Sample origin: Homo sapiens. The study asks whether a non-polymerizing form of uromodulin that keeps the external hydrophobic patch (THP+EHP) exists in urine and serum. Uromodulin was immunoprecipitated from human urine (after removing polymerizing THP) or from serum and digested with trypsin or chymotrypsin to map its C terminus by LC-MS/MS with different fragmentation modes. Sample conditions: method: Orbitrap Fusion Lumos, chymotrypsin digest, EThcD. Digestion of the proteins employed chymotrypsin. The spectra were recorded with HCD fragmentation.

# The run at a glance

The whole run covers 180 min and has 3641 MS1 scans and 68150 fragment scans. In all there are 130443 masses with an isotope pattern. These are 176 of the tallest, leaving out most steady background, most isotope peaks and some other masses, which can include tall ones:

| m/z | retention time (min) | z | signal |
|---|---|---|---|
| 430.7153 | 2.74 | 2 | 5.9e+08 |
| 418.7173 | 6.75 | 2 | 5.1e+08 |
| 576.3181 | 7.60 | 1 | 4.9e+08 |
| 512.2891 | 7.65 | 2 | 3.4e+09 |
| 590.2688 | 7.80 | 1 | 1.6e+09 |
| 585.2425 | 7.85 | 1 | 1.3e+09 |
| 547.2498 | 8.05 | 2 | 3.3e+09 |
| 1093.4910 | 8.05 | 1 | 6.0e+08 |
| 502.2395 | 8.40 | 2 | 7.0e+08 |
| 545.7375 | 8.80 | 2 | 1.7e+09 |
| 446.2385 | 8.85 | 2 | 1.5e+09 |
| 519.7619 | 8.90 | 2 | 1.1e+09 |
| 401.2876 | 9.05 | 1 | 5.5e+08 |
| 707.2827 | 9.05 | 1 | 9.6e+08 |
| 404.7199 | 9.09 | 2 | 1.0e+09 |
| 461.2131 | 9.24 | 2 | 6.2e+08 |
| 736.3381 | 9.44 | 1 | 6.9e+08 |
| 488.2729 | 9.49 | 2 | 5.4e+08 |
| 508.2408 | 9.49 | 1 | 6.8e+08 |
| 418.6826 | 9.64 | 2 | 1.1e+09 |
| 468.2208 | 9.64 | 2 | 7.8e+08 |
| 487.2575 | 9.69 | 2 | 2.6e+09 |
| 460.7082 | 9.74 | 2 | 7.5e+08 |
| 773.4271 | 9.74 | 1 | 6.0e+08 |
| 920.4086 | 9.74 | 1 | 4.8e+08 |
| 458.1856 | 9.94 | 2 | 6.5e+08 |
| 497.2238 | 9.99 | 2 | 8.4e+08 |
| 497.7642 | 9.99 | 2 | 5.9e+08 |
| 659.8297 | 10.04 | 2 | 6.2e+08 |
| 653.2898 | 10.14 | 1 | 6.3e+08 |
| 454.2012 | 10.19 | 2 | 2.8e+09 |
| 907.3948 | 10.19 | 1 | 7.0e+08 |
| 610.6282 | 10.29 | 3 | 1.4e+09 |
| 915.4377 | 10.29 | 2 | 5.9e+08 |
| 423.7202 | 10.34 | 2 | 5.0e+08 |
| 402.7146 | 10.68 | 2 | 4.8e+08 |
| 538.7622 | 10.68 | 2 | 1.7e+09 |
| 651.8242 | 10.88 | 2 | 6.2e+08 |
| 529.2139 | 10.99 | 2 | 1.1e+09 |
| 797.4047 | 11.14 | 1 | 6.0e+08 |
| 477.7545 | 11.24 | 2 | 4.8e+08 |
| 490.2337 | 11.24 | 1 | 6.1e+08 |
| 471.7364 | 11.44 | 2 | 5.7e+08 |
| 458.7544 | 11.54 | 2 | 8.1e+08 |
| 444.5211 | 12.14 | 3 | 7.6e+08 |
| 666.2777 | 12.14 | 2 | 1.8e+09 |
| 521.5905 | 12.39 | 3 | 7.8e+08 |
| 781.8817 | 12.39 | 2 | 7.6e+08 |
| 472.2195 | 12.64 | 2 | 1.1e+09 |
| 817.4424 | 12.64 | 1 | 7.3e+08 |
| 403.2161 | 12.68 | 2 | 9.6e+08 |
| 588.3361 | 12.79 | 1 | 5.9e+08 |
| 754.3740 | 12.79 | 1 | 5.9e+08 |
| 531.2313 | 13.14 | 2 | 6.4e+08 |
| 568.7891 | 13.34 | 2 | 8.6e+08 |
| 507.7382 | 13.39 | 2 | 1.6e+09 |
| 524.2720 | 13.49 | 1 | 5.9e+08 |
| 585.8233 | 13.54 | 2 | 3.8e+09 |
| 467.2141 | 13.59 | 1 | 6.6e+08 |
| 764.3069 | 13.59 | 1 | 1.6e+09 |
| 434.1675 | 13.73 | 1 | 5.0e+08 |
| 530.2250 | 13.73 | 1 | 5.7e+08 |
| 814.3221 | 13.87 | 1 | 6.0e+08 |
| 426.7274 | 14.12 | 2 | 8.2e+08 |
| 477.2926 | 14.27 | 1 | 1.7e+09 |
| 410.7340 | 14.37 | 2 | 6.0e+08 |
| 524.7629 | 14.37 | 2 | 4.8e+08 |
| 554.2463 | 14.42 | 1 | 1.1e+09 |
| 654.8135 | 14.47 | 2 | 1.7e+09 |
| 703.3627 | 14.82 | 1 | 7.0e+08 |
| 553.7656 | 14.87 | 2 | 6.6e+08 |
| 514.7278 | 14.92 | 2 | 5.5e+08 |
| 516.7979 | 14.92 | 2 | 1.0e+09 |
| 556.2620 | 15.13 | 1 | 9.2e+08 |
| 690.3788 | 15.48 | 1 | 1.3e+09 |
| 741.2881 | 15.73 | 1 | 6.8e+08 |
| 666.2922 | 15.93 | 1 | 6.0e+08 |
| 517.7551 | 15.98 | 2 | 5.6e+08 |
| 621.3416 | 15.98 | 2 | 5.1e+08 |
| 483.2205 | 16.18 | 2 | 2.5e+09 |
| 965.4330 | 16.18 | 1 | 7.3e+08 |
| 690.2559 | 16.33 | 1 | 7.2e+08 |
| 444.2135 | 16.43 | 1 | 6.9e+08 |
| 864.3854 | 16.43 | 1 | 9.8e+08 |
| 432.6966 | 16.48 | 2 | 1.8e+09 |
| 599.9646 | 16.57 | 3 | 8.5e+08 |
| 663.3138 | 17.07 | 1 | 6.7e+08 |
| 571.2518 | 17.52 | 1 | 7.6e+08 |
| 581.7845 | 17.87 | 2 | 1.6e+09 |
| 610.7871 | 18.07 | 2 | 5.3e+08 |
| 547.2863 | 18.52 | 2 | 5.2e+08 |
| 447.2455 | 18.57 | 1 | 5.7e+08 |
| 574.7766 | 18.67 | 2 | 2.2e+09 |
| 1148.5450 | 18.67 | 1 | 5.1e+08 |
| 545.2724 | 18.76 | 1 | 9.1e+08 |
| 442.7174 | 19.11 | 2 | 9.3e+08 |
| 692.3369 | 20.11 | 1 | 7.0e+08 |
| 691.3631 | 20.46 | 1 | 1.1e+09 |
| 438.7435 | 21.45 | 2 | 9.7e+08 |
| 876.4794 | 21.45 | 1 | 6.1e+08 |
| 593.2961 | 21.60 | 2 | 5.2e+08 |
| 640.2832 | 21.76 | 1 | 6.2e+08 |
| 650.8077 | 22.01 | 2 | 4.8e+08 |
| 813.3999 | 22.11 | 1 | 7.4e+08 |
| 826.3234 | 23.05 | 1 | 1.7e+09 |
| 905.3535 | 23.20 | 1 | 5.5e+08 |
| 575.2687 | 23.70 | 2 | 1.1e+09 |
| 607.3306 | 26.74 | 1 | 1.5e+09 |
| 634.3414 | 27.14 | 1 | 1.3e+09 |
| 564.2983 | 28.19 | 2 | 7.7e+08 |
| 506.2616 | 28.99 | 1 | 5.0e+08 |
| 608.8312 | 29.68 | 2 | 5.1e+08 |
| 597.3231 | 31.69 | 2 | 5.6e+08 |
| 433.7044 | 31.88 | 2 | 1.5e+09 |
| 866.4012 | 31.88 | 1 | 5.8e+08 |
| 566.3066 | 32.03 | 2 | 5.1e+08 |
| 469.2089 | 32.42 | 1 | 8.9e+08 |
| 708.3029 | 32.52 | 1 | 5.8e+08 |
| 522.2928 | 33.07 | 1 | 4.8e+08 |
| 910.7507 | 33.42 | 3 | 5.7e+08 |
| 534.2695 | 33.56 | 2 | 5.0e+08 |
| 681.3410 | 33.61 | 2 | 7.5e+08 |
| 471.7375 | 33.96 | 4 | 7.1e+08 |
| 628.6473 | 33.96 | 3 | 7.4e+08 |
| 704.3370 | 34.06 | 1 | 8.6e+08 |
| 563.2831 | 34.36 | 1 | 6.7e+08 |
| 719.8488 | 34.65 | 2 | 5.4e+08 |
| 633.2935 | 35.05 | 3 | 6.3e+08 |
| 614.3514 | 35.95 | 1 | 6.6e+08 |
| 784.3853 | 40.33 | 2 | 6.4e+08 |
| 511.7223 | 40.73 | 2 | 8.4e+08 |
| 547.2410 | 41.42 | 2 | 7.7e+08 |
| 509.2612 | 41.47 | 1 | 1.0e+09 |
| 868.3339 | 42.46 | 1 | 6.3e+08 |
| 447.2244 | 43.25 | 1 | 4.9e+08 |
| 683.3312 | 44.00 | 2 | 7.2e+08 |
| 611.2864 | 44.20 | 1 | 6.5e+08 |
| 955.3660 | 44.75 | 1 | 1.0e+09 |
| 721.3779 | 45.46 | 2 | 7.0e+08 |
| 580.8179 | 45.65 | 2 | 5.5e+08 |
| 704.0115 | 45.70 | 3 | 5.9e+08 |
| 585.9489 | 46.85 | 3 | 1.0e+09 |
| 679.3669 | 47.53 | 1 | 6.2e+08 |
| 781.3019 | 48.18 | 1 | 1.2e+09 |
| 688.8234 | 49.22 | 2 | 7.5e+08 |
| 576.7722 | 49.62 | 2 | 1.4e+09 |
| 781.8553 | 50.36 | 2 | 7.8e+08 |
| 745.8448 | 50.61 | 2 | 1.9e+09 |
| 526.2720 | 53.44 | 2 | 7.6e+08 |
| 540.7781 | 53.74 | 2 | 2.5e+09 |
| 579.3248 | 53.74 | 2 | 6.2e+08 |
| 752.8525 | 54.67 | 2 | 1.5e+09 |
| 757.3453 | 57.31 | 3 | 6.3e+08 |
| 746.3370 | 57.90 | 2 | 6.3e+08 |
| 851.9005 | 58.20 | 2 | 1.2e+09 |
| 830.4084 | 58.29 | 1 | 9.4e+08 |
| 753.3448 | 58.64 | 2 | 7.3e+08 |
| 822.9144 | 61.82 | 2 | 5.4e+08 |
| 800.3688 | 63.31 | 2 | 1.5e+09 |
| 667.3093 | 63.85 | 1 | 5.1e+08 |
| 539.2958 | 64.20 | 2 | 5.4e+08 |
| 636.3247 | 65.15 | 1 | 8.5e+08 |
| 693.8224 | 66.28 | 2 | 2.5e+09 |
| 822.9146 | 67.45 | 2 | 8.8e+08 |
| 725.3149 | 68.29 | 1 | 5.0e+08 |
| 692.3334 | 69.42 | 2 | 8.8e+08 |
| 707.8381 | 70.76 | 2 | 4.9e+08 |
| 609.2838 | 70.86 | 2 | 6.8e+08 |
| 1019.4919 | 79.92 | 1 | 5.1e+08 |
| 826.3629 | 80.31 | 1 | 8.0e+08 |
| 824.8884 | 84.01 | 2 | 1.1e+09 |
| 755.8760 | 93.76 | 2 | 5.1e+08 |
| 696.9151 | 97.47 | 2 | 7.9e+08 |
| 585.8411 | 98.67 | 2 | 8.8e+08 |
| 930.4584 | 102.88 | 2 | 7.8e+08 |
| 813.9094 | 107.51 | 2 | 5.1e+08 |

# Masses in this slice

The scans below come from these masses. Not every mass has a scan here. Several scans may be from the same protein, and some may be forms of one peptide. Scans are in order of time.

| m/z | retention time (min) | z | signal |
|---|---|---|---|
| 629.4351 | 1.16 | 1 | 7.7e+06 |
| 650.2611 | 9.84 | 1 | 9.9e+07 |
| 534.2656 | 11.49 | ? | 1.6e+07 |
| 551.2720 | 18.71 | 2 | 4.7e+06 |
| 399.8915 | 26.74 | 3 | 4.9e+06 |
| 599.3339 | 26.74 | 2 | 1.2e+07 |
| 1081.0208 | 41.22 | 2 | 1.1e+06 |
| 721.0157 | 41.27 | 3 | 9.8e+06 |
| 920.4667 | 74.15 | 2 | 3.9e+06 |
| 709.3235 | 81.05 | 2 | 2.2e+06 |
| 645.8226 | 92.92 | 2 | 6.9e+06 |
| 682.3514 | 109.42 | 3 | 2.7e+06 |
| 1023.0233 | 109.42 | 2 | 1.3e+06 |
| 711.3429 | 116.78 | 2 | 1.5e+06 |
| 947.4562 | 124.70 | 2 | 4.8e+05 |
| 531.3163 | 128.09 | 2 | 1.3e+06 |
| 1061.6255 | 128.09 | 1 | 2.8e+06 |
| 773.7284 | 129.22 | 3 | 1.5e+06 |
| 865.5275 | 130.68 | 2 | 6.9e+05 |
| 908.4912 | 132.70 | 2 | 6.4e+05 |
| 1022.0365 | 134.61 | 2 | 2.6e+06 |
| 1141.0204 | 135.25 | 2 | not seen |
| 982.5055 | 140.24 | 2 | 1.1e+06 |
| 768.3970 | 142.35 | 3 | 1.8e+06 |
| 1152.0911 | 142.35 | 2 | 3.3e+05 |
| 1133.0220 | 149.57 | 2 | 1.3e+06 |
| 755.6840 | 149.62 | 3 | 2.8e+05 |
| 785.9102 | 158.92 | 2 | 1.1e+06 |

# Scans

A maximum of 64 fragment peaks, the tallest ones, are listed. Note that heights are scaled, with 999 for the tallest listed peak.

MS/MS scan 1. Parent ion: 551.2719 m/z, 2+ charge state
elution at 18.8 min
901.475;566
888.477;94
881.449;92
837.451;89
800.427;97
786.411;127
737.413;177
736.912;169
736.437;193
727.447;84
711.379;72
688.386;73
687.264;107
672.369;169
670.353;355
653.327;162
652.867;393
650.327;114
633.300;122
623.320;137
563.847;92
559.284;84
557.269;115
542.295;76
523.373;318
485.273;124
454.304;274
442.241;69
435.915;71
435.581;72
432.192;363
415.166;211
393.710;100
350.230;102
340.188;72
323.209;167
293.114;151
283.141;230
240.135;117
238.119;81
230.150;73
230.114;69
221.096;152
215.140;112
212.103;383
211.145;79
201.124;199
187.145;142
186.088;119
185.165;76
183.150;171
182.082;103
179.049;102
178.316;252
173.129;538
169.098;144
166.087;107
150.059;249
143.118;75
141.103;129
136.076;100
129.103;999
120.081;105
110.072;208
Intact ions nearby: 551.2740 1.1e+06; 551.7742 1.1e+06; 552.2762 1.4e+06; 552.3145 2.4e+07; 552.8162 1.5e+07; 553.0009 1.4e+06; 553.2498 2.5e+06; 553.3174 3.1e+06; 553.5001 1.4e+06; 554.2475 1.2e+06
Peak identities: 150.06 = y1, 186.09 = b2, 221.10 = y2, 415.17 = y4-NH3, 432.19 = y4, 442.24 = b4, 557.27 = b5, 653.33 = b6-NH3, 670.35 = b6, 881.45 = b8
First choice: ANKQDLPNAM
Estimated probability: 0.99
Protein: ADP-ribosylation factor 1 (ARF1, P84077) (or a close relative)

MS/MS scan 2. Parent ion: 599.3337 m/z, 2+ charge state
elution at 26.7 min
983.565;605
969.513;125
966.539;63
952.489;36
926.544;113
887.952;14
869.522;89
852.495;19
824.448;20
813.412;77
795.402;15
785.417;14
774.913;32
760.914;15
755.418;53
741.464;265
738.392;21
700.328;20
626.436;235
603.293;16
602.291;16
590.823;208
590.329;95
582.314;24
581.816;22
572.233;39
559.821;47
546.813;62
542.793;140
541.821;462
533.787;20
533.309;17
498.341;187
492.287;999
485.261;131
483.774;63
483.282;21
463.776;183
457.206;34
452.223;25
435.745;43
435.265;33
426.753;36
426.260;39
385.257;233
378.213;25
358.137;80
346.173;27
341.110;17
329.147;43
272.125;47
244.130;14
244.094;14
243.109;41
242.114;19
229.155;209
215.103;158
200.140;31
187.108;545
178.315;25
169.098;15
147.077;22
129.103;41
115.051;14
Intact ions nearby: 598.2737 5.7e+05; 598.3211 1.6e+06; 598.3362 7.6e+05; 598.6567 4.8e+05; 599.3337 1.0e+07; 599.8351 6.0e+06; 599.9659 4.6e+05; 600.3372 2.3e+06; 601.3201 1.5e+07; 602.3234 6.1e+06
Peak identities: 115.05 = internal-GG, 187.11 = a2, 215.10 = b2, 229.16 = y2, 243.11 = internal-GGQ, 244.09 = internal-QD, 244.13 = a3, 272.13 = b3, 329.15 = b4, 358.14 = internal-GGQD, 385.26 = y3, 426.26 = y7-H2O 2+, 426.75 = y7-NH3 2+, 435.27 = y7 2+, 457.21 = b5, 463.78 = y8 2+, 483.28 = y9-H2O 2+, 483.77 = y9-NH3 2+, 485.26 = b9 2+, 492.29 = y9 2+, 498.34 = y4, 533.31 = y10-NH3 2+, 533.79 = b10 2+, 541.82 = y10 2+, 572.23 = b6, 590.33 = prec-H2O 2+, 590.82 = prec-NH3 2+, 626.44 = y5, 700.33 = b7, 741.46 = y6, 785.42 = a8, 795.40 = b8-H2O, 813.41 = b8, 852.50 = y7-NH3, 869.52 = y7, 926.54 = y8, 952.49 = b9-NH3, 966.54 = y9-NH3, 969.51 = b9, 983.57 = y9
First choice: DVGGQDKIRPL
Estimated probability: 0.99
Protein: ADP-ribosylation factor 1 (ARF1, P84077) (or a close relative)

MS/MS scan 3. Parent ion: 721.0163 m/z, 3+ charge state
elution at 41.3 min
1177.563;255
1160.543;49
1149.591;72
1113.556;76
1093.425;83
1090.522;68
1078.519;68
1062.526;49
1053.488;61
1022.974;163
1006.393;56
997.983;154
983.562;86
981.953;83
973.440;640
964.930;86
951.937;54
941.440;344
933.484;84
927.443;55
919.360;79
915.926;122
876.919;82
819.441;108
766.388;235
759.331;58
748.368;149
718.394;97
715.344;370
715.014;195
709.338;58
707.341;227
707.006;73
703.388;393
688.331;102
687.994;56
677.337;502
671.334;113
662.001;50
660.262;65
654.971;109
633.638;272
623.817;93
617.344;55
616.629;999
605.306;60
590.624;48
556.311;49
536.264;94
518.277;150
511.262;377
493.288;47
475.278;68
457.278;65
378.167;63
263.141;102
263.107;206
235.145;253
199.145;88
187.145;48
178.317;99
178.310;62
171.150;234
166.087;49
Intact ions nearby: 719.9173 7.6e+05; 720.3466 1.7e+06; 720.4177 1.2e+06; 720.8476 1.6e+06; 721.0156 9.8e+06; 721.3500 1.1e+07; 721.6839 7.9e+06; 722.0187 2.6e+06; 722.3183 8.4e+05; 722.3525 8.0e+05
Peak identities: 171.15 = a2, 199.15 = b2, 263.14 = y2, 536.26 = b9 2+, 616.63 = y15 3+, 623.82 = y10 2+, 654.97 = y16 3+, 677.34 = y5, 687.99 = y17 3+, 688.33 = y11 2+, 707.34 = b12 2+, 715.01 = prec-H2O 3+, 715.34 = prec-NH3 3+, 748.37 = y6, 766.39 = y12 2+, 876.92 = b15-NH3 2+, 915.93 = y15-NH3 2+, 941.44 = b16-NH3 2+, 973.44 = y8-H2O, 981.95 = y16 2+, 997.98 = b17-NH3 2+, 1022.97 = y17-NH3 2+, 1090.52 = y9
First choice: VVDSNDRERVNEAREELM
Estimated probability: 0.90
Protein: ADP-ribosylation factor 1 (ARF1, P84077) (or a close relative)

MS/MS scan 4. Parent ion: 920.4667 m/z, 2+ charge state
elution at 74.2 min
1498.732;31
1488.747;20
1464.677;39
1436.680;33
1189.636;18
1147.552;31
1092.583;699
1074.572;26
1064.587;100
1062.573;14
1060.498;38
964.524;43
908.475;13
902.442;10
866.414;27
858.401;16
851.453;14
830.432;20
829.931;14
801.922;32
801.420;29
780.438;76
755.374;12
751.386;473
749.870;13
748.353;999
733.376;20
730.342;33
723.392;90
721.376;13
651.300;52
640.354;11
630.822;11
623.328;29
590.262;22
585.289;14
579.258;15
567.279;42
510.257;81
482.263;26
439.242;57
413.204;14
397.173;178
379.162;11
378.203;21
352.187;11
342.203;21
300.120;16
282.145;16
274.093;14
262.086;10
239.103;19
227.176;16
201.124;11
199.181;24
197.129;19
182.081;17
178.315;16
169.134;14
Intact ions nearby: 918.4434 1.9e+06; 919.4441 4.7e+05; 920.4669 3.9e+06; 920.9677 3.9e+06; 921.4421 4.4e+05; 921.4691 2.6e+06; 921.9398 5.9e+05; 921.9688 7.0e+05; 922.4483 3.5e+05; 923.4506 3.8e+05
Peak identities: 182.08 = y1, 199.18 = a2, 227.18 = b2, 239.10 = y2, 282.15 = internal-PPS, 300.12 = internal-PSD, 342.20 = b3, 352.19 = y3, 397.17 = internal-PPSD, 413.20 = internal-PSDL, 439.24 = internal-PRAN, 510.26 = internal-PPSDL, 567.28 = internal-PPSDLG, 623.33 = internal-PRANPS, 651.30 = y6, 730.34 = y7-H2O, 748.35 = y7, 749.87 = y14 2+, 780.44 = b7, 801.42 = b15 2+, 801.92 = b15 2+ isotope, 829.93 = b16 2+, 830.43 = b16 2+ isotope, 858.40 = y8-H2O, 964.52 = b9, 1060.50 = y10, 1064.59 = a10, 1074.57 = b10-H2O, 1092.58 = b10, 1189.64 = b11, 1488.75 = b14, 1498.73 = y14
First choice: LLDPRANPSQPPSDLGY
Estimated probability: 0.99
Protein: Glutamyl aminopeptidase (ENPEP, Q07075)

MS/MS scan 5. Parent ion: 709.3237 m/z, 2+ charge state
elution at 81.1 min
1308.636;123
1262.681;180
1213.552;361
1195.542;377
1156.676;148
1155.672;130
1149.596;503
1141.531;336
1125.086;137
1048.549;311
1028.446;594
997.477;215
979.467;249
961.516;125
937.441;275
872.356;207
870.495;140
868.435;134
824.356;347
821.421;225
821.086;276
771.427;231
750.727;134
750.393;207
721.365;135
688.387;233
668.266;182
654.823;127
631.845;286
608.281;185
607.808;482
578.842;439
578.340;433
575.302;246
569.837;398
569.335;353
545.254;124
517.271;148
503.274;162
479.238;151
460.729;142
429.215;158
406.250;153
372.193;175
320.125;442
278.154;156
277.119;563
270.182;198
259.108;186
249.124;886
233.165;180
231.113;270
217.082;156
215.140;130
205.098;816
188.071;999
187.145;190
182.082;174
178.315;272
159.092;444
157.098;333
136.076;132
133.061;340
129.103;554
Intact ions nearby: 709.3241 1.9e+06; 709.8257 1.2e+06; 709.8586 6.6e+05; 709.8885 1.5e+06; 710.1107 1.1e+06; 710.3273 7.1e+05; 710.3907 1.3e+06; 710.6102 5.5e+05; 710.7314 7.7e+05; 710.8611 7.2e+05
Peak identities: 159.09 = Imm-W, 205.10 = y1, 249.12 = a2, 259.11 = b2-H2O, 270.18 = internal-LGV, 277.12 = b2, 320.13 = y2, 372.19 = b3-H2O, 429.22 = b4-H2O, 868.44 = b8, 872.36 = y7, 979.47 = b9-H2O, 997.48 = b9, 1028.45 = y9, 1141.53 = y10, 1195.54 = b11-H2O, 1213.55 = b11
First choice: EFLGVNHAETDW
Estimated probability: 0.99
Protein: Glutamyl aminopeptidase (ENPEP, Q07075)

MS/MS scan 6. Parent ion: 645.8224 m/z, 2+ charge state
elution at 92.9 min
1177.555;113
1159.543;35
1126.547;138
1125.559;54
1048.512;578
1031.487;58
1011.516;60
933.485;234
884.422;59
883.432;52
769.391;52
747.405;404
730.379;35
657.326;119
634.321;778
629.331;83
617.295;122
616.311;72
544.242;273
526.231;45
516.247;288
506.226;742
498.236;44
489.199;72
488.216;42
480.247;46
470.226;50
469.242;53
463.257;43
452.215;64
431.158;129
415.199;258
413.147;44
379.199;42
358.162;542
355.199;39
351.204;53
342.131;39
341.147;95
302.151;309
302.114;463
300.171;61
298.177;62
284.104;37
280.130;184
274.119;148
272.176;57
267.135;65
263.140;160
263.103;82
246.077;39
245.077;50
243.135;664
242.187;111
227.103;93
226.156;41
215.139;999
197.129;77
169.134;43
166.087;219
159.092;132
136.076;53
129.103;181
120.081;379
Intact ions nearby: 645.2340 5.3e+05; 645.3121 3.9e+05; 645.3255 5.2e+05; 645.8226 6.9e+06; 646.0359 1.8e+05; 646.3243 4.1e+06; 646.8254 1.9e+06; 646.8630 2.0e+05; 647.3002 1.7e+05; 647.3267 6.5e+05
Peak identities: 120.08 = Imm-F, 159.09 = Imm-W, 166.09 = y1, 215.14 = a2, 226.16 = internal-KP, 227.10 = internal-PE, 242.19 = internal-IK, 243.14 = b2, 245.08 = internal-ED, 263.10 = y2-NH3, 272.18 = internal-WI-CO, 274.12 = internal-DW-CO, 280.13 = y2, 300.17 = internal-WI, 302.11 = internal-DW, 341.15 = internal-PEN, 355.20 = internal-KPE, 358.16 = b3, 413.15 = internal-EDW-H2O, 415.20 = internal-DWI, 431.16 = internal-EDW, 469.24 = internal-KPEN, 488.22 = y4-H2O, 489.20 = y4-NH3, 506.23 = y4, 516.25 = y8-NH3 2+, 526.23 = b4-H2O, 544.24 = b4, 616.31 = y5-H2O, 617.30 = y5-NH3, 629.33 = a5, 634.32 = y5, 657.33 = b5, 730.38 = y6-NH3, 747.41 = y6, 933.49 = y7, 1011.52 = b8, 1031.49 = y8-NH3, 1048.51 = y8, 1125.56 = b9, 1159.54 = y9-H2O, 1177.56 = y9
First choice: LEDWIKPENF
Estimated probability: 0.99
Protein: Glutamyl aminopeptidase (ENPEP, Q07075)

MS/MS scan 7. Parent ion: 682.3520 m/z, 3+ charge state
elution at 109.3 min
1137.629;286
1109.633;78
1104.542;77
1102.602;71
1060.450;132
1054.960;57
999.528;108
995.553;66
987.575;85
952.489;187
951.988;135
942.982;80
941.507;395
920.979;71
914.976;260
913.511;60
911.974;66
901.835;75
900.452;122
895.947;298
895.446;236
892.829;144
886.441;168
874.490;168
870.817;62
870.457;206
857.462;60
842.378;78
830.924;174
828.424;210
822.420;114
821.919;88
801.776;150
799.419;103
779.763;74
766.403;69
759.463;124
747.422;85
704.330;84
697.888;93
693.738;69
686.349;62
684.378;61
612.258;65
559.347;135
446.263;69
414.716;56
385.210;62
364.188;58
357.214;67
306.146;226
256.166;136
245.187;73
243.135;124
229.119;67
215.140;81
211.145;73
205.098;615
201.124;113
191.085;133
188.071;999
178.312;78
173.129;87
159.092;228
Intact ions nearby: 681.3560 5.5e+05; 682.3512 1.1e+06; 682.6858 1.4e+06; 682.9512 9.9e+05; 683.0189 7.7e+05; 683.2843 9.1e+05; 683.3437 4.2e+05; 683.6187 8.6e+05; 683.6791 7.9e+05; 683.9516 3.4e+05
Peak identities: 159.09 = Imm-W, 201.12 = internal-EV-CO, 205.10 = y1, 211.15 = internal-LP, 215.14 = internal-LE-CO, 229.12 = internal-EV, 243.14 = internal-LE, 256.17 = b3, 306.15 = y2, 357.21 = a4, 385.21 = b4, 414.72 = b8 2+, 684.38 = internal-PVKEVM, 697.89 = b13 2+, 747.42 = b14 2+, 766.40 = y13 2+, 821.92 = y14-H2O 2+, 822.42 = y14-H2O 2+ isotope, 828.42 = b8, 830.92 = y14 2+, 870.46 = b16 2+, 886.44 = y15-H2O 2+, 895.45 = y15 2+, 895.95 = y15 2+ isotope, 911.97 = b17-H2O 2+, 913.51 = a9, 920.98 = b17 2+, 941.51 = b9, 942.98 = y16-H2O 2+, 951.99 = y16 2+, 952.49 = y16 2+ isotope, 1104.54 = y9, 1109.63 = a11, 1137.63 = b11
First choice: AALEEASRLPVKEVMDTW
Estimated probability: 0.99
Protein: Glutamyl aminopeptidase (ENPEP, Q07075)

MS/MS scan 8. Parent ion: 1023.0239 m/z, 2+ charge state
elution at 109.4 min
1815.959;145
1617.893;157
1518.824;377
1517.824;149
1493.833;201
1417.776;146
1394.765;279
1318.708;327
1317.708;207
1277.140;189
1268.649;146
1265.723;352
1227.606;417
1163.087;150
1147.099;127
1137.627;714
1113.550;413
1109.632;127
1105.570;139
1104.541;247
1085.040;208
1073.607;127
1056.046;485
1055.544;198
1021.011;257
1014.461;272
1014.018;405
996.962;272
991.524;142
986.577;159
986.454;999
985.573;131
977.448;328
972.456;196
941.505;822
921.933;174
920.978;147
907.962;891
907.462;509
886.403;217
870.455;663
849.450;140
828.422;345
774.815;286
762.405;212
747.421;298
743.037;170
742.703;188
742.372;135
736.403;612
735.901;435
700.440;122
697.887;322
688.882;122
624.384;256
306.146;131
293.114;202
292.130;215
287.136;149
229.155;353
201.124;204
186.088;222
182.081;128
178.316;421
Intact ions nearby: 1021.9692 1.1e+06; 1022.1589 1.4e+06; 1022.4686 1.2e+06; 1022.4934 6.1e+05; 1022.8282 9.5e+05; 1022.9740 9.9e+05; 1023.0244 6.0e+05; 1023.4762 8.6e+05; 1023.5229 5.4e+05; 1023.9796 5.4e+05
The same neutral mass as scan 7, at another charge and at about the same time. The peaks in common include scan 7's b9, b11, b13 2+, b14 2+, b16 2+, b17 2+, y2 and y9.
Peak identities: 306.15 = y2, 688.88 = b13-H2O 2+, 697.89 = b13 2+, 747.42 = b14 2+, 828.42 = b8, 870.46 = b16 2+, 920.98 = b17 2+, 941.51 = b9, 1014.02 = prec-H2O 2+, 1104.54 = y9, 1109.63 = a11, 1137.63 = b11, 1265.72 = b12, 1394.77 = b13, 1493.83 = b14
First choice: AALEEASRLPVKEVMDTW
Estimated probability: 0.90
Protein: Glutamyl aminopeptidase (ENPEP, Q07075)

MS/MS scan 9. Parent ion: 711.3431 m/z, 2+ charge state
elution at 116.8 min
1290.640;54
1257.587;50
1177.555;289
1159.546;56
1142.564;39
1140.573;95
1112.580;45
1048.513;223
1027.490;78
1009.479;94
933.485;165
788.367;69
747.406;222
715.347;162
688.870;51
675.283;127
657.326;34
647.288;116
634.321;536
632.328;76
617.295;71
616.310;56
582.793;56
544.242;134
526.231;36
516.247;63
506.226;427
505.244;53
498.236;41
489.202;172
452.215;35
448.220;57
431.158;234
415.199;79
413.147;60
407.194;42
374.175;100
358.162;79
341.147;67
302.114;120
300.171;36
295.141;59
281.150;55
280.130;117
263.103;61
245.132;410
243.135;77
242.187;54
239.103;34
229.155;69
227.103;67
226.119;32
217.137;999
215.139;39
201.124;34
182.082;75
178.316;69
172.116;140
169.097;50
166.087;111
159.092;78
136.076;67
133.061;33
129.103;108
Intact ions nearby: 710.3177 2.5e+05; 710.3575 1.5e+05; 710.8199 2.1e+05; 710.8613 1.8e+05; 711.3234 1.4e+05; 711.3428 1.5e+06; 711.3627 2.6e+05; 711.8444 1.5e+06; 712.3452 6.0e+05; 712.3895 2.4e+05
Against scan 6, the neutral mass is about 131.04 Da heavier. Shared peaks include that scan's y1, y2, y4, y5, y6, y7, y8 and y9. Moved by the same mass: scan 6's b2 to 374.18 (b3 here), b3 to 489.20 (b4 here), b4 to 675.28 (b5 here), b5 to 788.37 (b6 here), b8 to 1142.56 (b9 here).
Peak identities: 159.09 = Imm-W, 166.09 = y1, 215.14 = internal-LE-CO, 217.14 = a2, 227.10 = internal-PE, 242.19 = internal-IK, 243.14 = internal-LE, 245.13 = b2, 263.10 = y2-NH3, 280.13 = y2, 300.17 = internal-WI, 302.11 = internal-DW, 341.15 = internal-PEN, 358.16 = internal-LED, 374.18 = b3, 413.15 = internal-EDW-H2O, 415.20 = internal-DWI, 431.16 = internal-EDW, 489.20 = b4, 506.23 = y4, 516.25 = y8-NH3 2+, 544.24 = internal-LEDW, 616.31 = y5-H2O, 617.30 = y5-NH3, 634.32 = y5, 647.29 = a5, 675.28 = b5, 747.41 = y6, 788.37 = b6, 933.49 = y7, 1048.51 = y8, 1142.56 = b9, 1159.55 = y9-H2O, 1177.56 = y9, 1290.64 = y10
First choice: MLEDWIKPENF
Estimated probability: 0.99
Protein: Glutamyl aminopeptidase (ENPEP, Q07075)

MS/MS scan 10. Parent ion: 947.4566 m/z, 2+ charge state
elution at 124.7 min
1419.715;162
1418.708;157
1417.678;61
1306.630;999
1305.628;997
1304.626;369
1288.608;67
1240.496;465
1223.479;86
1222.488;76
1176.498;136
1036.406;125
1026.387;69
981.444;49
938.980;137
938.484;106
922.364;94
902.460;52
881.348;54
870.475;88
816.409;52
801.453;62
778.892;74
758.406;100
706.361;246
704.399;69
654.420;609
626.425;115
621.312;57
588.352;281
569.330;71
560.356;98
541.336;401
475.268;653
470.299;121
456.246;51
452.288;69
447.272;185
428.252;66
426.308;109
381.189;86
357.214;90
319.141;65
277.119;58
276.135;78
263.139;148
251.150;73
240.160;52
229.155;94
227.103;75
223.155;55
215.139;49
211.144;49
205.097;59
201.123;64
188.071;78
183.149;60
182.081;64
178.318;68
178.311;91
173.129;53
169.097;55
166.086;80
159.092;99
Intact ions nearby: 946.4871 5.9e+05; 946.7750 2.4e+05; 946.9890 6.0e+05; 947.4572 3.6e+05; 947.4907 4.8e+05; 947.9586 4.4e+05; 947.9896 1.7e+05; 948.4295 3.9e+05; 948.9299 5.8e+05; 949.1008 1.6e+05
Peak identities: 159.09 = Imm-W, 201.12 = a2, 205.10 = y1, 319.14 = y2, 357.21 = b3, 426.31 = internal-KIAI, 428.25 = internal-DKIA, 452.29 = b4-H2O, 470.30 = b4, 541.34 = b5, 626.43 = a6, 654.42 = b6, 881.35 = y8, 1176.50 = y11-CH4SO, 1222.49 = y11-H2O, 1223.48 = y11-NH3, 1240.50 = y11
First choice: LDKIAIPDFGTGAM[Oxidation]ENW
Estimated probability: 0.90
Protein: Glutamyl aminopeptidase (ENPEP, Q07075)

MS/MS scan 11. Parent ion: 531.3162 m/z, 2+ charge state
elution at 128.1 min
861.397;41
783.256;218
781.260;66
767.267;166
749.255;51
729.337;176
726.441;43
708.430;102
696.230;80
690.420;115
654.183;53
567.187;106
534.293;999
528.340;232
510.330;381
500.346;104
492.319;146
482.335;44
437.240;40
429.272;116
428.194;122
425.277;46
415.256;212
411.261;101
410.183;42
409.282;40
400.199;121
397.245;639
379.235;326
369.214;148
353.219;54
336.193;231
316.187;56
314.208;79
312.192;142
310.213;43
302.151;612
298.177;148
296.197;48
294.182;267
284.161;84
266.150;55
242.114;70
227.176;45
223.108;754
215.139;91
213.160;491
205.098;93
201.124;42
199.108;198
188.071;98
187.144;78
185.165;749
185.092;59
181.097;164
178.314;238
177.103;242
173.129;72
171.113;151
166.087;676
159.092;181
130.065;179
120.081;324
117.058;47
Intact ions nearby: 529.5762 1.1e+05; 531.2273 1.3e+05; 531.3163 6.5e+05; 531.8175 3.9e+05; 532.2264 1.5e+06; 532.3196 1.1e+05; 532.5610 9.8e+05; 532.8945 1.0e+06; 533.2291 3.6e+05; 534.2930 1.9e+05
Peak identities: 120.08 = Imm-F, 166.09 = y1, 171.11 = internal-IG, 173.13 = internal-VT-CO, 181.10 = internal-PT-H2O, 185.17 = a2, 187.14 = internal-TI-CO, 199.11 = internal-PT, 201.12 = internal-VT, 205.10 = y2-H2O, 213.16 = b2, 215.14 = internal-TI, 223.11 = y2, 294.18 = internal-TIP-H2O, 296.20 = b3-H2O, 298.18 = internal-TTI-H2O, 312.19 = internal-TIP, 314.21 = b3, 316.19 = internal-TTI, 336.19 = y3, 369.21 = internal-PTIG, 397.25 = b4-H2O, 415.26 = b4, 425.28 = internal-IPTI, 437.24 = y4, 500.35 = a5, 510.33 = b5-H2O, 528.34 = b5, 534.29 = y5, 708.43 = b7-H2O, 726.44 = b7
First choice: IVTTIPTIGF
Estimated probability: 0.99
Protein: ADP-ribosylation factor 1 (ARF1, P84077) (or a close relative)

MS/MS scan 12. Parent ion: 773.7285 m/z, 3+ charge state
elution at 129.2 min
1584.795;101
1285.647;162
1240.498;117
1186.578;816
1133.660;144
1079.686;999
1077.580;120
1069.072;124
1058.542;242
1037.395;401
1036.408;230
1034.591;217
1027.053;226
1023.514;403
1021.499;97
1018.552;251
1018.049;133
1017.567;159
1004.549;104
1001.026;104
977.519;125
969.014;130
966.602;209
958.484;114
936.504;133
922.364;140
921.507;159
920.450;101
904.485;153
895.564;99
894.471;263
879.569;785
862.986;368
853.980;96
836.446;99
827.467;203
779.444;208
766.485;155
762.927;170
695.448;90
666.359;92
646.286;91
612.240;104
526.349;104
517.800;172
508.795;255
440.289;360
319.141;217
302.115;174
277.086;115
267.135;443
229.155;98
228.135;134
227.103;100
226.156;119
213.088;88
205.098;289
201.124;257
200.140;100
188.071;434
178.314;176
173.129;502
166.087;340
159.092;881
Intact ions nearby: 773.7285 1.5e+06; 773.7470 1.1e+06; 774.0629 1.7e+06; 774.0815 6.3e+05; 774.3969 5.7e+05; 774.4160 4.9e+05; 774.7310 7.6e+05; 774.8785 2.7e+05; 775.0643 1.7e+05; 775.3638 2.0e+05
Against scan 10, this peptide measures about 425.27 Da heavier. The peaks in common include that scan's y1, y2 and y11. Moved by the same mass: scan 10's b4 to 895.56 (b8 here), b5 to 966.60 (b9 here), b6 to 1079.69 (b10 here).
Peak identities: 159.09 = Imm-W, 173.13 = a2, 201.12 = b2, 205.10 = y1, 302.12 = y2-NH3, 319.14 = y2, 695.45 = internal-PKLDKI, 827.47 = b16 2+, 853.98 = b17-H2O 2+, 862.99 = b17 2+, 895.56 = b8, 936.50 = b18 2+, 966.60 = b9, 1001.03 = b19 2+, 1079.69 = b10, 1240.50 = y11
First choice: SLPKLDKIAIPDFGTGAM[Oxidation]ENW
Estimated probability: 0.90
Protein: Glutamyl aminopeptidase (ENPEP, Q07075)

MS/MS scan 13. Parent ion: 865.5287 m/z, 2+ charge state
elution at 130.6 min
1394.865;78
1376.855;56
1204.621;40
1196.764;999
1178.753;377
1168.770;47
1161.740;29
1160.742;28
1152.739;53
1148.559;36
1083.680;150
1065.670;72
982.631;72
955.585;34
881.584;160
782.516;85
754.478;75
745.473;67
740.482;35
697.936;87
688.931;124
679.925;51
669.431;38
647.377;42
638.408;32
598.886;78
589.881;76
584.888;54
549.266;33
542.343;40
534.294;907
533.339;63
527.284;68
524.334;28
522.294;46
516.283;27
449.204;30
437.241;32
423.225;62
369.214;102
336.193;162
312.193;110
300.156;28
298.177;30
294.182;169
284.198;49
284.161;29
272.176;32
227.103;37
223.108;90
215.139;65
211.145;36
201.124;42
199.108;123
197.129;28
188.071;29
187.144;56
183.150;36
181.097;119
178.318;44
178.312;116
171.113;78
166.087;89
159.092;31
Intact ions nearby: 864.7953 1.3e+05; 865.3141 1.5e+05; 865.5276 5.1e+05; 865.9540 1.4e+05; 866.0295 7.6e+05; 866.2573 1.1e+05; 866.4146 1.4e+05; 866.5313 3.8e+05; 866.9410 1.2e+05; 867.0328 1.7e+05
Relative to scan 11, the neutral mass is about 668.42 Da heavier. The peaks in common include scan 11's y1, y2, y3, y4 and y5. Moved by the same mass: that scan's b2 to 881.58 (b8 here), b3 to 982.63 (b9 here), b4 to 1083.68 (b10 here), b5 to 1196.76 (b11 here), b7 to 1394.87 (b13 here).
Peak identities: 166.09 = y1, 171.11 = internal-LG, 181.10 = internal-PT-H2O, 183.15 = internal-IP-CO, 187.14 = internal-TI-CO, 197.13 = internal-TI-H2O, 199.11 = internal-PT, 201.12 = internal-VT, 211.15 = internal-IP, 215.14 = internal-TI, 223.11 = y2, 294.18 = internal-TIP-H2O, 300.16 = internal-LGE, 312.19 = internal-TIP, 336.19 = y3, 369.21 = internal-PTIG, 437.24 = y4, 516.28 = y5-H2O, 533.34 = b10-H2O 2+, 534.29 = y5, 542.34 = b10 2+, 589.88 = b11-H2O 2+, 598.89 = b11 2+, 638.41 = b12-H2O 2+, 647.38 = y6, 669.43 = b6, 688.93 = b13-H2O 2+, 697.94 = b13 2+, 745.47 = b14-H2O 2+, 754.48 = b14 2+, 782.52 = b7, 881.58 = b8, 982.63 = b9, 1065.67 = b10-H2O, 1083.68 = b10, 1168.77 = a11, 1178.75 = b11-H2O, 1196.76 = b11, 1376.86 = b13-H2O, 1394.87 = b13
First choice: KLKLGEIVTTIPTIGF
Estimated probability: 0.99
Protein: ADP-ribosylation factor 1 (ARF1, P84077) (or a close relative)

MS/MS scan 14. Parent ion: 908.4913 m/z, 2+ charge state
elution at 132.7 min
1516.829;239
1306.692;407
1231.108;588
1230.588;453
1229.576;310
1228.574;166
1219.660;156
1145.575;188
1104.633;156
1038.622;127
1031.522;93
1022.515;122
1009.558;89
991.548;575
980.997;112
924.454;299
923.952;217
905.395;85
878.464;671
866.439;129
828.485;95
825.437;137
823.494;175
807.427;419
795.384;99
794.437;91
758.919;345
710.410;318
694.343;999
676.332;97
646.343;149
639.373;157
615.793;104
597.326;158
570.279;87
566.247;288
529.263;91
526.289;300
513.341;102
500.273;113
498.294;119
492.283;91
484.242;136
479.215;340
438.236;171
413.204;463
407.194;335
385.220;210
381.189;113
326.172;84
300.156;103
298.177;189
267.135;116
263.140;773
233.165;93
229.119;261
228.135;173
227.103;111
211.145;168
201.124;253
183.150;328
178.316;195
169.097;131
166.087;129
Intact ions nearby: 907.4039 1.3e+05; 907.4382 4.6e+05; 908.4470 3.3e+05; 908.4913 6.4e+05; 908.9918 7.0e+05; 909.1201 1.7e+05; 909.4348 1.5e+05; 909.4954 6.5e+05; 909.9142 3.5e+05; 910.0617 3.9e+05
Peak identities: 166.09 = y1, 169.10 = internal-AP, 183.15 = internal-PI-CO, 201.12 = a2, 211.15 = internal-PI, 229.12 = b2, 267.14 = y2, 298.18 = internal-PIS, 300.16 = b3, 413.20 = internal-PISD, 479.22 = y4, 492.28 = b5-H2O, 526.29 = internal-PISDI, 566.25 = y5, 597.33 = b6, 639.37 = internal-PISDII, 676.33 = y6-H2O, 694.34 = y6, 758.92 = y14 2+, 794.44 = y15 2+, 807.43 = y7, 825.44 = b8, 878.46 = y8, 991.55 = y9, 1009.56 = b10, 1104.63 = y10, 1219.66 = y11, 1306.69 = y12, 1516.83 = y14
First choice: EVAPISDIIAIKSPDTF
Estimated probability: 0.99
Protein: Electron transfer flavoprotein subunit alpha, mitochondrial (ETFA, P13804)

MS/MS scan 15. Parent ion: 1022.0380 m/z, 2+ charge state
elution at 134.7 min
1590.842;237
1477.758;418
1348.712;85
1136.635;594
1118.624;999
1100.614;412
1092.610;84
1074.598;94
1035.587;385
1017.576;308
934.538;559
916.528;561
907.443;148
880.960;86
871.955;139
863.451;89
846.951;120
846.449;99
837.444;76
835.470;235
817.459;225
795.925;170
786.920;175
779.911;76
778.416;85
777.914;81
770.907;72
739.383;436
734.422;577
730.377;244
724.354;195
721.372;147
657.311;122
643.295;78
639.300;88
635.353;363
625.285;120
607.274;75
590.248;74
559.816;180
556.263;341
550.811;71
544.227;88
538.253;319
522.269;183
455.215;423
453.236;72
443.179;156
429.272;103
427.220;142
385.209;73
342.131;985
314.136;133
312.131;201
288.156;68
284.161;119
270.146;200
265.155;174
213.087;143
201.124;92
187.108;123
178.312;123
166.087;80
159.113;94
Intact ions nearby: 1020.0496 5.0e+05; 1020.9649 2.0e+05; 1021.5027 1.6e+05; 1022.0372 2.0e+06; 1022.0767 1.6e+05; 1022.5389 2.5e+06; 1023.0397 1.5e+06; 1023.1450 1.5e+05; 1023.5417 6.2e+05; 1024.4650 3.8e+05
Peak identities: 159.11 = internal-SV-CO, 166.09 = y1, 187.11 = internal-SV, 201.12 = internal-VT, 213.09 = internal-PD, 265.16 = y2, 270.15 = internal-TSV-H2O, 288.16 = internal-TSV, 312.13 = b3, 314.14 = internal-TPD, 342.13 = internal-PDE, 443.18 = internal-TPDE, 453.24 = y4, 455.22 = internal-PDEI, 522.27 = b5, 556.26 = internal-PDEIT, 559.82 = b11-H2O 2+, 635.35 = b6, 643.30 = internal-PDEITS, 730.38 = b14-H2O 2+, 734.42 = b7, 739.38 = b14 2+, 786.92 = b15-H2O 2+, 795.93 = b15 2+, 817.46 = b8-H2O, 835.47 = b8, 837.44 = b16-H2O 2+, 846.45 = b16 2+, 846.95 = b16 2+ isotope, 880.96 = b17-H2O 2+, 907.44 = y8, 916.53 = b9-H2O, 934.54 = b9, 1017.58 = b10-H2O, 1035.59 = b10, 1118.62 = b11-H2O, 1136.64 = b11, 1348.71 = b13, 1477.76 = b14, 1590.84 = b15
First choice: SSHPIIVTVTTPDEITSVF
Estimated probability: 0.99
Protein: Glutamyl aminopeptidase (ENPEP, Q07075)

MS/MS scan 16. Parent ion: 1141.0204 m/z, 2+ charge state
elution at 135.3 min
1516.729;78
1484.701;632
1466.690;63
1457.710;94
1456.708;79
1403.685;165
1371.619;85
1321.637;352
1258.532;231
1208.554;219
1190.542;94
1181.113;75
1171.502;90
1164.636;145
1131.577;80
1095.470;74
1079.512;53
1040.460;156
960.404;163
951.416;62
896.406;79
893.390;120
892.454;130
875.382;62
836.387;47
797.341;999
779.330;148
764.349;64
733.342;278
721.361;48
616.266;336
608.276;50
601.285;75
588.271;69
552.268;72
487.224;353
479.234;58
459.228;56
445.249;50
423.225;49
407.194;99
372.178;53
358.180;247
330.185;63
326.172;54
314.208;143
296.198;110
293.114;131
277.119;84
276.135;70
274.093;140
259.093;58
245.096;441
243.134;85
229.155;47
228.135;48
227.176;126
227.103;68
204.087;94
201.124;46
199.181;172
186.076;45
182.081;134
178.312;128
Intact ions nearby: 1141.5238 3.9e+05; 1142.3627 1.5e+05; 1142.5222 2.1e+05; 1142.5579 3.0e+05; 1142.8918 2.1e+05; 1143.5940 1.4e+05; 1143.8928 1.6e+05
Peak identities: 182.08 = y1, 199.18 = a2, 201.12 = internal-IS, 227.18 = b2, 243.13 = internal-EL, 245.10 = internal-PM[Oxidation], 259.09 = internal-EE, 277.12 = internal-FE, 293.11 = y2-H2O, 296.20 = b3-H2O, 314.21 = b3, 358.18 = internal-PM[Oxidation]I, 372.18 = internal-IEE, 445.25 = b4, 479.23 = internal-ISMF, 487.22 = internal-PM[Oxidation]IE, 616.27 = internal-PM[Oxidation]IEE, 721.36 = b6, 733.34 = y6-CH4SO, 779.33 = y6-H2O, 797.34 = y6, 836.39 = b7, 896.41 = y7-CH4SO, 951.42 = b8, 960.40 = y7, 1079.51 = b9, 1190.54 = b10-H2O, 1208.55 = b10, 1321.64 = b11, 1456.71 = a12, 1457.71 = a12 isotope, 1466.69 = b12-H2O, 1484.70 = b12
First choice: IISMFEDDKELYPM[Oxidation]IEEY
Estimated probability: 0.99
Protein: Glutamyl aminopeptidase (ENPEP, Q07075)

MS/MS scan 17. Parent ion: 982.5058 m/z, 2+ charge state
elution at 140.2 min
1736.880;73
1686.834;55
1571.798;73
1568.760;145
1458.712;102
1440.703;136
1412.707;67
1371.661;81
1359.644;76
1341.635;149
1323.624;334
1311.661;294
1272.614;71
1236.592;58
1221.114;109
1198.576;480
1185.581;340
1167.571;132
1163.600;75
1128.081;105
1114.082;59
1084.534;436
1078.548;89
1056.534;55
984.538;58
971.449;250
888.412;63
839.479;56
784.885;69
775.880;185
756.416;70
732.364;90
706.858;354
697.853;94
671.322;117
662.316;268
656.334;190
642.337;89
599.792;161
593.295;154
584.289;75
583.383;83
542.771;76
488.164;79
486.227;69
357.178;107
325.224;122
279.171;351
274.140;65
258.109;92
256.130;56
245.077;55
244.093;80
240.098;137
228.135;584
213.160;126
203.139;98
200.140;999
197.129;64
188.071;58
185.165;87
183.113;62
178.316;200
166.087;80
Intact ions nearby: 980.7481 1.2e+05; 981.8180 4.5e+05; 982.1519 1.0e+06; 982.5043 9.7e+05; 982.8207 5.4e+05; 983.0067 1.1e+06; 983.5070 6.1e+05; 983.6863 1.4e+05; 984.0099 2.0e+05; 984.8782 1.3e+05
Peak identities: no assignments
First choice: unidentified

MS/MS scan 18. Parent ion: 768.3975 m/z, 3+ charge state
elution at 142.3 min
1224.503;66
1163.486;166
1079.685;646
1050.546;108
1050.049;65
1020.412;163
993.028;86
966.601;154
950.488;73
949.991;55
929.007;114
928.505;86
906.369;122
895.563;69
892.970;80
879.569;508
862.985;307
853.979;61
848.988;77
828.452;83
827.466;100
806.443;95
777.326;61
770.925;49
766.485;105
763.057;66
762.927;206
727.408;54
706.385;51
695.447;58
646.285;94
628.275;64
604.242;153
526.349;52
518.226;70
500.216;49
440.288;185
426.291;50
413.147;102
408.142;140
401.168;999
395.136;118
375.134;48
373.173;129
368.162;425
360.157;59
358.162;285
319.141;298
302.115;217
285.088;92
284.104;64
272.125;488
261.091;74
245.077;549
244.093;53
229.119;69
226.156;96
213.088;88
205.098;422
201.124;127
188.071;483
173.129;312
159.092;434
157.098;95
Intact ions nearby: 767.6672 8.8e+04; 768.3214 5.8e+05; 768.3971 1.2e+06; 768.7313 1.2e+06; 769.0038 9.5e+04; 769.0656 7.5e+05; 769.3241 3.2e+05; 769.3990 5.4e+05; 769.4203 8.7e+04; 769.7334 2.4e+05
Compared with scan 12, the neutral mass is about 15.99 Da lighter. The peaks in common include scan 12's b2, b8, b9, b10, b16 2+, b17 2+, y1 and y2. Moved by the same mass, divided by the ion's charge: scan 12's b18 2+ to 928.51, b19 2+ to 993.03, y11 to 1224.50.
Peak identities: 159.09 = Imm-W, 173.13 = a2, 201.12 = b2, 205.10 = y1, 302.12 = y2-NH3, 319.14 = y2, 360.16 = internal-PDF, 375.13 = internal-MEN, 518.23 = internal-PDFGT, 695.45 = internal-PKLDKI, 827.47 = b16 2+, 853.98 = b17-H2O 2+, 862.99 = b17 2+, 895.56 = b8, 928.51 = b18 2+, 929.01 = b18 2+ isotope, 966.60 = b9, 993.03 = b19 2+, 1050.05 = b20 2+, 1050.55 = b20 2+ isotope, 1079.69 = b10, 1224.50 = y11
First choice: SLPKLDKIAIPDFGTGAMENW
Estimated probability: 0.90
Protein: Glutamyl aminopeptidase (ENPEP, Q07075)

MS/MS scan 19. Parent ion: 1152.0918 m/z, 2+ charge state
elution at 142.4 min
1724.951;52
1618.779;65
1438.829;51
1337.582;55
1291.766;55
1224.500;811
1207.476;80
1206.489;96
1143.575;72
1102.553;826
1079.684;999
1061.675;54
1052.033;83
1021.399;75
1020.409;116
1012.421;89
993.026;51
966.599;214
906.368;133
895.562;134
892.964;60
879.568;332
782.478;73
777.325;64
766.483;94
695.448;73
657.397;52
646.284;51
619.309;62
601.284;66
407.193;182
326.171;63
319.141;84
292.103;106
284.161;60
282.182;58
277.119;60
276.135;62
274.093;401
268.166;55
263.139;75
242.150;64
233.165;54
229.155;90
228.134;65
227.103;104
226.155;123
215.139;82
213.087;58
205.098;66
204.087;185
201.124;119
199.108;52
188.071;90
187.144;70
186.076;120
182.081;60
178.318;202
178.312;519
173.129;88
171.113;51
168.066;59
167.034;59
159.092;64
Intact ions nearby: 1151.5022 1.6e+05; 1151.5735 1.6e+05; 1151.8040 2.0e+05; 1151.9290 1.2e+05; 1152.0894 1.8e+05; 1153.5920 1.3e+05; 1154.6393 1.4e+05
The same neutral mass as scan 18, in a different charge state and at about the same time. Recurring here: that scan's b2, b8, b9, b10, b19 2+, y1, y2 and y11.
Peak identities: 159.09 = Imm-W, 173.13 = a2, 201.12 = b2, 205.10 = y1, 282.18 = internal-AIP, 319.14 = y2, 326.17 = internal-IPD, 695.45 = internal-PKLDKI, 782.48 = b7, 895.56 = b8, 966.60 = b9, 993.03 = b19 2+, 1012.42 = y9, 1052.03 = y19 2+, 1061.68 = b10-H2O, 1079.68 = b10, 1143.58 = prec-NH3 2+, 1206.49 = y11-H2O, 1207.48 = y11-NH3, 1224.50 = y11, 1291.77 = b12, 1337.58 = y12, 1438.83 = b13, 1724.95 = b17
First choice: SLPKLDKIAIPDFGTGAMENW
Estimated probability: 0.99
Protein: Glutamyl aminopeptidase (ENPEP, Q07075)

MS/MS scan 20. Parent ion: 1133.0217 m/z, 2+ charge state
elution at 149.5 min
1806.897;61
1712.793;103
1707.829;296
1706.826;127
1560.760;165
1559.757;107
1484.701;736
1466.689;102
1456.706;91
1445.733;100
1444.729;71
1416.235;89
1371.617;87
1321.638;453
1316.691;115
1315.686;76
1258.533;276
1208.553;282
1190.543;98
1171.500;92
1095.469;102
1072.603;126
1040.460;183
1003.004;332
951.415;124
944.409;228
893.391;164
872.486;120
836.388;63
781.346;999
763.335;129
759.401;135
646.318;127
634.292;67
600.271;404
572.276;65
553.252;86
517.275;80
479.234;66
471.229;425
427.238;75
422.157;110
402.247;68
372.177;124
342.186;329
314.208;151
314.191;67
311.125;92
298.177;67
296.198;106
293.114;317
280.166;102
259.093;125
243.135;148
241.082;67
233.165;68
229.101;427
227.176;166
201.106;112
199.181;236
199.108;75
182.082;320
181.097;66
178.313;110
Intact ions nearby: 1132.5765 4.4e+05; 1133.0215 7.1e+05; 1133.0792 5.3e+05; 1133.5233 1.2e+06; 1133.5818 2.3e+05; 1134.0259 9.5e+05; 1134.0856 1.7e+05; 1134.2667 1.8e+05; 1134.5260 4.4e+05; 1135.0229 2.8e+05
Relative to scan 16, this peptide measures about 16.00 Da lighter. The peaks in common include that scan's b2, b3, b7, b8, b10, b11, b12 and y1. Shifted by that mass: that scan's y6 to 781.35, y7 to 944.41.
Peak identities: 182.08 = y1, 199.18 = a2, 201.11 = internal-PM-CO, 227.18 = b2, 229.10 = internal-PM, 241.08 = internal-EE-H2O, 243.14 = internal-EL, 259.09 = internal-EE, 293.11 = y2-H2O, 296.20 = b3-H2O, 311.13 = y2, 314.21 = b3, 342.19 = internal-PMI, 372.18 = internal-IEE, 422.16 = y3-H2O, 427.24 = b4-H2O, 471.23 = internal-PMIE, 479.23 = internal-ISMF, 553.25 = y4, 600.27 = internal-PMIEE, 763.34 = y6-H2O, 781.35 = y6, 836.39 = b7, 944.41 = y7, 951.42 = b8, 1190.54 = b10-H2O, 1208.55 = b10, 1321.64 = b11, 1456.71 = a12, 1466.69 = b12-H2O, 1484.70 = b12, 1712.79 = b14
First choice: IISMFEDDKELYPMIEEY
Estimated probability: 0.99
Protein: Glutamyl aminopeptidase (ENPEP, Q07075)

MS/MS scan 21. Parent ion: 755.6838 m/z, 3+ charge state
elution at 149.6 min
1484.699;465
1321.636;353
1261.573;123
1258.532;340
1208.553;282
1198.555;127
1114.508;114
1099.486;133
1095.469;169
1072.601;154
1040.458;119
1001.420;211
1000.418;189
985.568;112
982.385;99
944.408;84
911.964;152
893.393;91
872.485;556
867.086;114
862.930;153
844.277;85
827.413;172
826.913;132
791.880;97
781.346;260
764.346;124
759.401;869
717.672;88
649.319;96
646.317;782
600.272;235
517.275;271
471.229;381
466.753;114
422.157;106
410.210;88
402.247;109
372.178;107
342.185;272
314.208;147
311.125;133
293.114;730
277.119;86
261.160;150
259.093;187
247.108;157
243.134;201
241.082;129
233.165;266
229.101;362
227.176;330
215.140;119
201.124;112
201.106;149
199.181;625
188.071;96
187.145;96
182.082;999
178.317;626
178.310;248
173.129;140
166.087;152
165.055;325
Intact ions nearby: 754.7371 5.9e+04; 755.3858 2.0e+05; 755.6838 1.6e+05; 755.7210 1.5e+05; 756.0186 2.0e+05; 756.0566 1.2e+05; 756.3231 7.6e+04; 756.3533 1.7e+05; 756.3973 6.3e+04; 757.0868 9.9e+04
Same neutral mass as scan 20, at another charge and at about the same time. Shared peaks include scan 20's b3, b10, b11, b12, y1, y2, y6 and y7.
Peak identities: 182.08 = y1, 199.18 = a2, 227.18 = b2, 293.11 = y2-H2O, 311.13 = y2, 314.21 = b3, 342.19 = internal-PMI, 372.18 = internal-IEE, 422.16 = y3-H2O, 471.23 = internal-PMIE, 600.27 = internal-PMIEE, 781.35 = y6, 944.41 = y7, 1208.55 = b10, 1321.64 = b11, 1484.70 = b12
First choice: IISMFEDDKELYPMIEEY
Estimated probability: 0.90
Protein: Glutamyl aminopeptidase (ENPEP, Q07075)

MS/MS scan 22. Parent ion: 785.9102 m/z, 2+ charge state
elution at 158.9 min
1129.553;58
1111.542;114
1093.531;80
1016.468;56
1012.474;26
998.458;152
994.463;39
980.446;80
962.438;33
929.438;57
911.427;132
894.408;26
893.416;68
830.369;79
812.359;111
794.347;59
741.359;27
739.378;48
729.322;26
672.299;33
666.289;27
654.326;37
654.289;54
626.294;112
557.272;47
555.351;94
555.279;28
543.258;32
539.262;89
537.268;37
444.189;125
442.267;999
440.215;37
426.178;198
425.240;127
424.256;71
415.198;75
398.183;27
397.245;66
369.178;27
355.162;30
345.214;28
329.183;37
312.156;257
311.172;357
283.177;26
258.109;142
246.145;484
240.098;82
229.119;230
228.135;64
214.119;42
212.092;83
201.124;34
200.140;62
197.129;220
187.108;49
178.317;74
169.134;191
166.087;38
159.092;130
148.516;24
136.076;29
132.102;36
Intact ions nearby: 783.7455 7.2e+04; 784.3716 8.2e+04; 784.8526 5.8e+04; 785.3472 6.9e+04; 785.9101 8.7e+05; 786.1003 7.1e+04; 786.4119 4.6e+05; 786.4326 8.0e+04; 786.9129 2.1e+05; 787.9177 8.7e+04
Peak identities: 132.10 = y1, 159.09 = Imm-W, 169.13 = internal-PV-CO, 187.11 = internal-VS, 197.13 = internal-PV, 201.12 = internal-TV, 214.12 = internal-VN, 228.14 = y2-H2O, 229.12 = y2-NH3, 240.10 = b2-H2O, 246.15 = y2, 258.11 = b2, 311.17 = internal-PVN, 345.21 = y3, 397.25 = internal-VSLP, 415.20 = internal-WLN[Deamidated], 424.26 = y4-H2O, 425.24 = y4-NH3, 426.18 = b3-H2O, 442.27 = y4, 444.19 = b3, 539.26 = b4-H2O, 543.26 = internal-QWLN[Deamidated], 555.35 = y5, 557.27 = b4, 654.29 = b5-H2O, 672.30 = b5, 729.32 = b6, 812.36 = b7-H2O, 830.37 = b7, 911.43 = b8-H2O, 929.44 = b8, 998.46 = b9-H2O, 1016.47 = b9, 1111.54 = b10-H2O, 1129.55 = b10
First choice: EQWLN[Deamidated]GTVSLPVNL
Estimated probability: 0.99
Protein: Glutamyl aminopeptidase (ENPEP, Q07075)

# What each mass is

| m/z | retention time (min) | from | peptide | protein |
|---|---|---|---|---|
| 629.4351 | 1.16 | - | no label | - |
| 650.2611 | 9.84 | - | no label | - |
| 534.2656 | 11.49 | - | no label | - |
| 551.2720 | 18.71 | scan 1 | ANKQDLPNAM | ARF1 (or a close relative) |
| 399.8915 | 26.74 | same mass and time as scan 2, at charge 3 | DVGGQDKIRPL | ARF1 (or a close relative) |
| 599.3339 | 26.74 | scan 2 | DVGGQDKIRPL | ARF1 (or a close relative) |
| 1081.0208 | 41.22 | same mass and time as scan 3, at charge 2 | VVDSNDRERVNEAREELM | ARF1 (or a close relative) |
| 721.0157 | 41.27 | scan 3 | VVDSNDRERVNEAREELM | ARF1 (or a close relative) |
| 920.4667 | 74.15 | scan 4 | LLDPRANPSQPPSDLGY | ENPEP |
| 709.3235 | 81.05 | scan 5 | EFLGVNHAETDW | ENPEP |
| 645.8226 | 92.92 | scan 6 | LEDWIKPENF | ENPEP |
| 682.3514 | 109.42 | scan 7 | AALEEASRLPVKEVMDTW | ENPEP |
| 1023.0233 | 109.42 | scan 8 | AALEEASRLPVKEVMDTW | ENPEP |
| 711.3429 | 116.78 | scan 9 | MLEDWIKPENF | ENPEP |
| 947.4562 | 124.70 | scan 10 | LDKIAIPDFGTGAM[Oxidation]ENW | ENPEP |
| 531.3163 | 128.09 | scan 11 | IVTTIPTIGF | ARF1 (or a close relative) |
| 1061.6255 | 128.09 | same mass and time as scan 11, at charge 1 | IVTTIPTIGF | ARF1 (or a close relative) |
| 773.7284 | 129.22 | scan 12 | SLPKLDKIAIPDFGTGAM[Oxidation]ENW | ENPEP |
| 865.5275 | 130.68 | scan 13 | KLKLGEIVTTIPTIGF | ARF1 (or a close relative) |
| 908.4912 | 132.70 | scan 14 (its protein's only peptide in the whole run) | EVAPISDIIAIKSPDTF | ETFA (rests on one peptide) |
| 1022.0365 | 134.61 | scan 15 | SSHPIIVTVTTPDEITSVF | ENPEP |
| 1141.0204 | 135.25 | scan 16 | IISMFEDDKELYPM[Oxidation]IEEY | ENPEP |
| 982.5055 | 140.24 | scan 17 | no label | - |
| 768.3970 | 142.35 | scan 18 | SLPKLDKIAIPDFGTGAMENW | ENPEP |
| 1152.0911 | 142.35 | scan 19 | SLPKLDKIAIPDFGTGAMENW | ENPEP |
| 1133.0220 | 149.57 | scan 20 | IISMFEDDKELYPMIEEY | ENPEP |
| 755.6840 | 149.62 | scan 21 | IISMFEDDKELYPMIEEY | ENPEP |
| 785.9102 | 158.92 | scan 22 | EQWLN[Deamidated]GTVSLPVNL | ENPEP |

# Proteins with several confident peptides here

- Scans 1, 2, 3, 11 and 13: 5 peptides of ADP-ribosylation factor 1 (ARF1, P84077). These scans cover residues 36-51, 67-77, 91-108 and 125-134 of its 181 residues. Each could also come from a close relative.
- Scans 4, 5, 6, 7, 8, 9, 10, 12, 15, 16, 18, 19, 20, 21 and 22: 10 peptides of Glutamyl aminopeptidase (ENPEP, Q07075). These scans cover residues 342-362, 423-434, 456-474, 488-498, 521-538, 561-577, 702-719 and 769-782 of its 957 residues.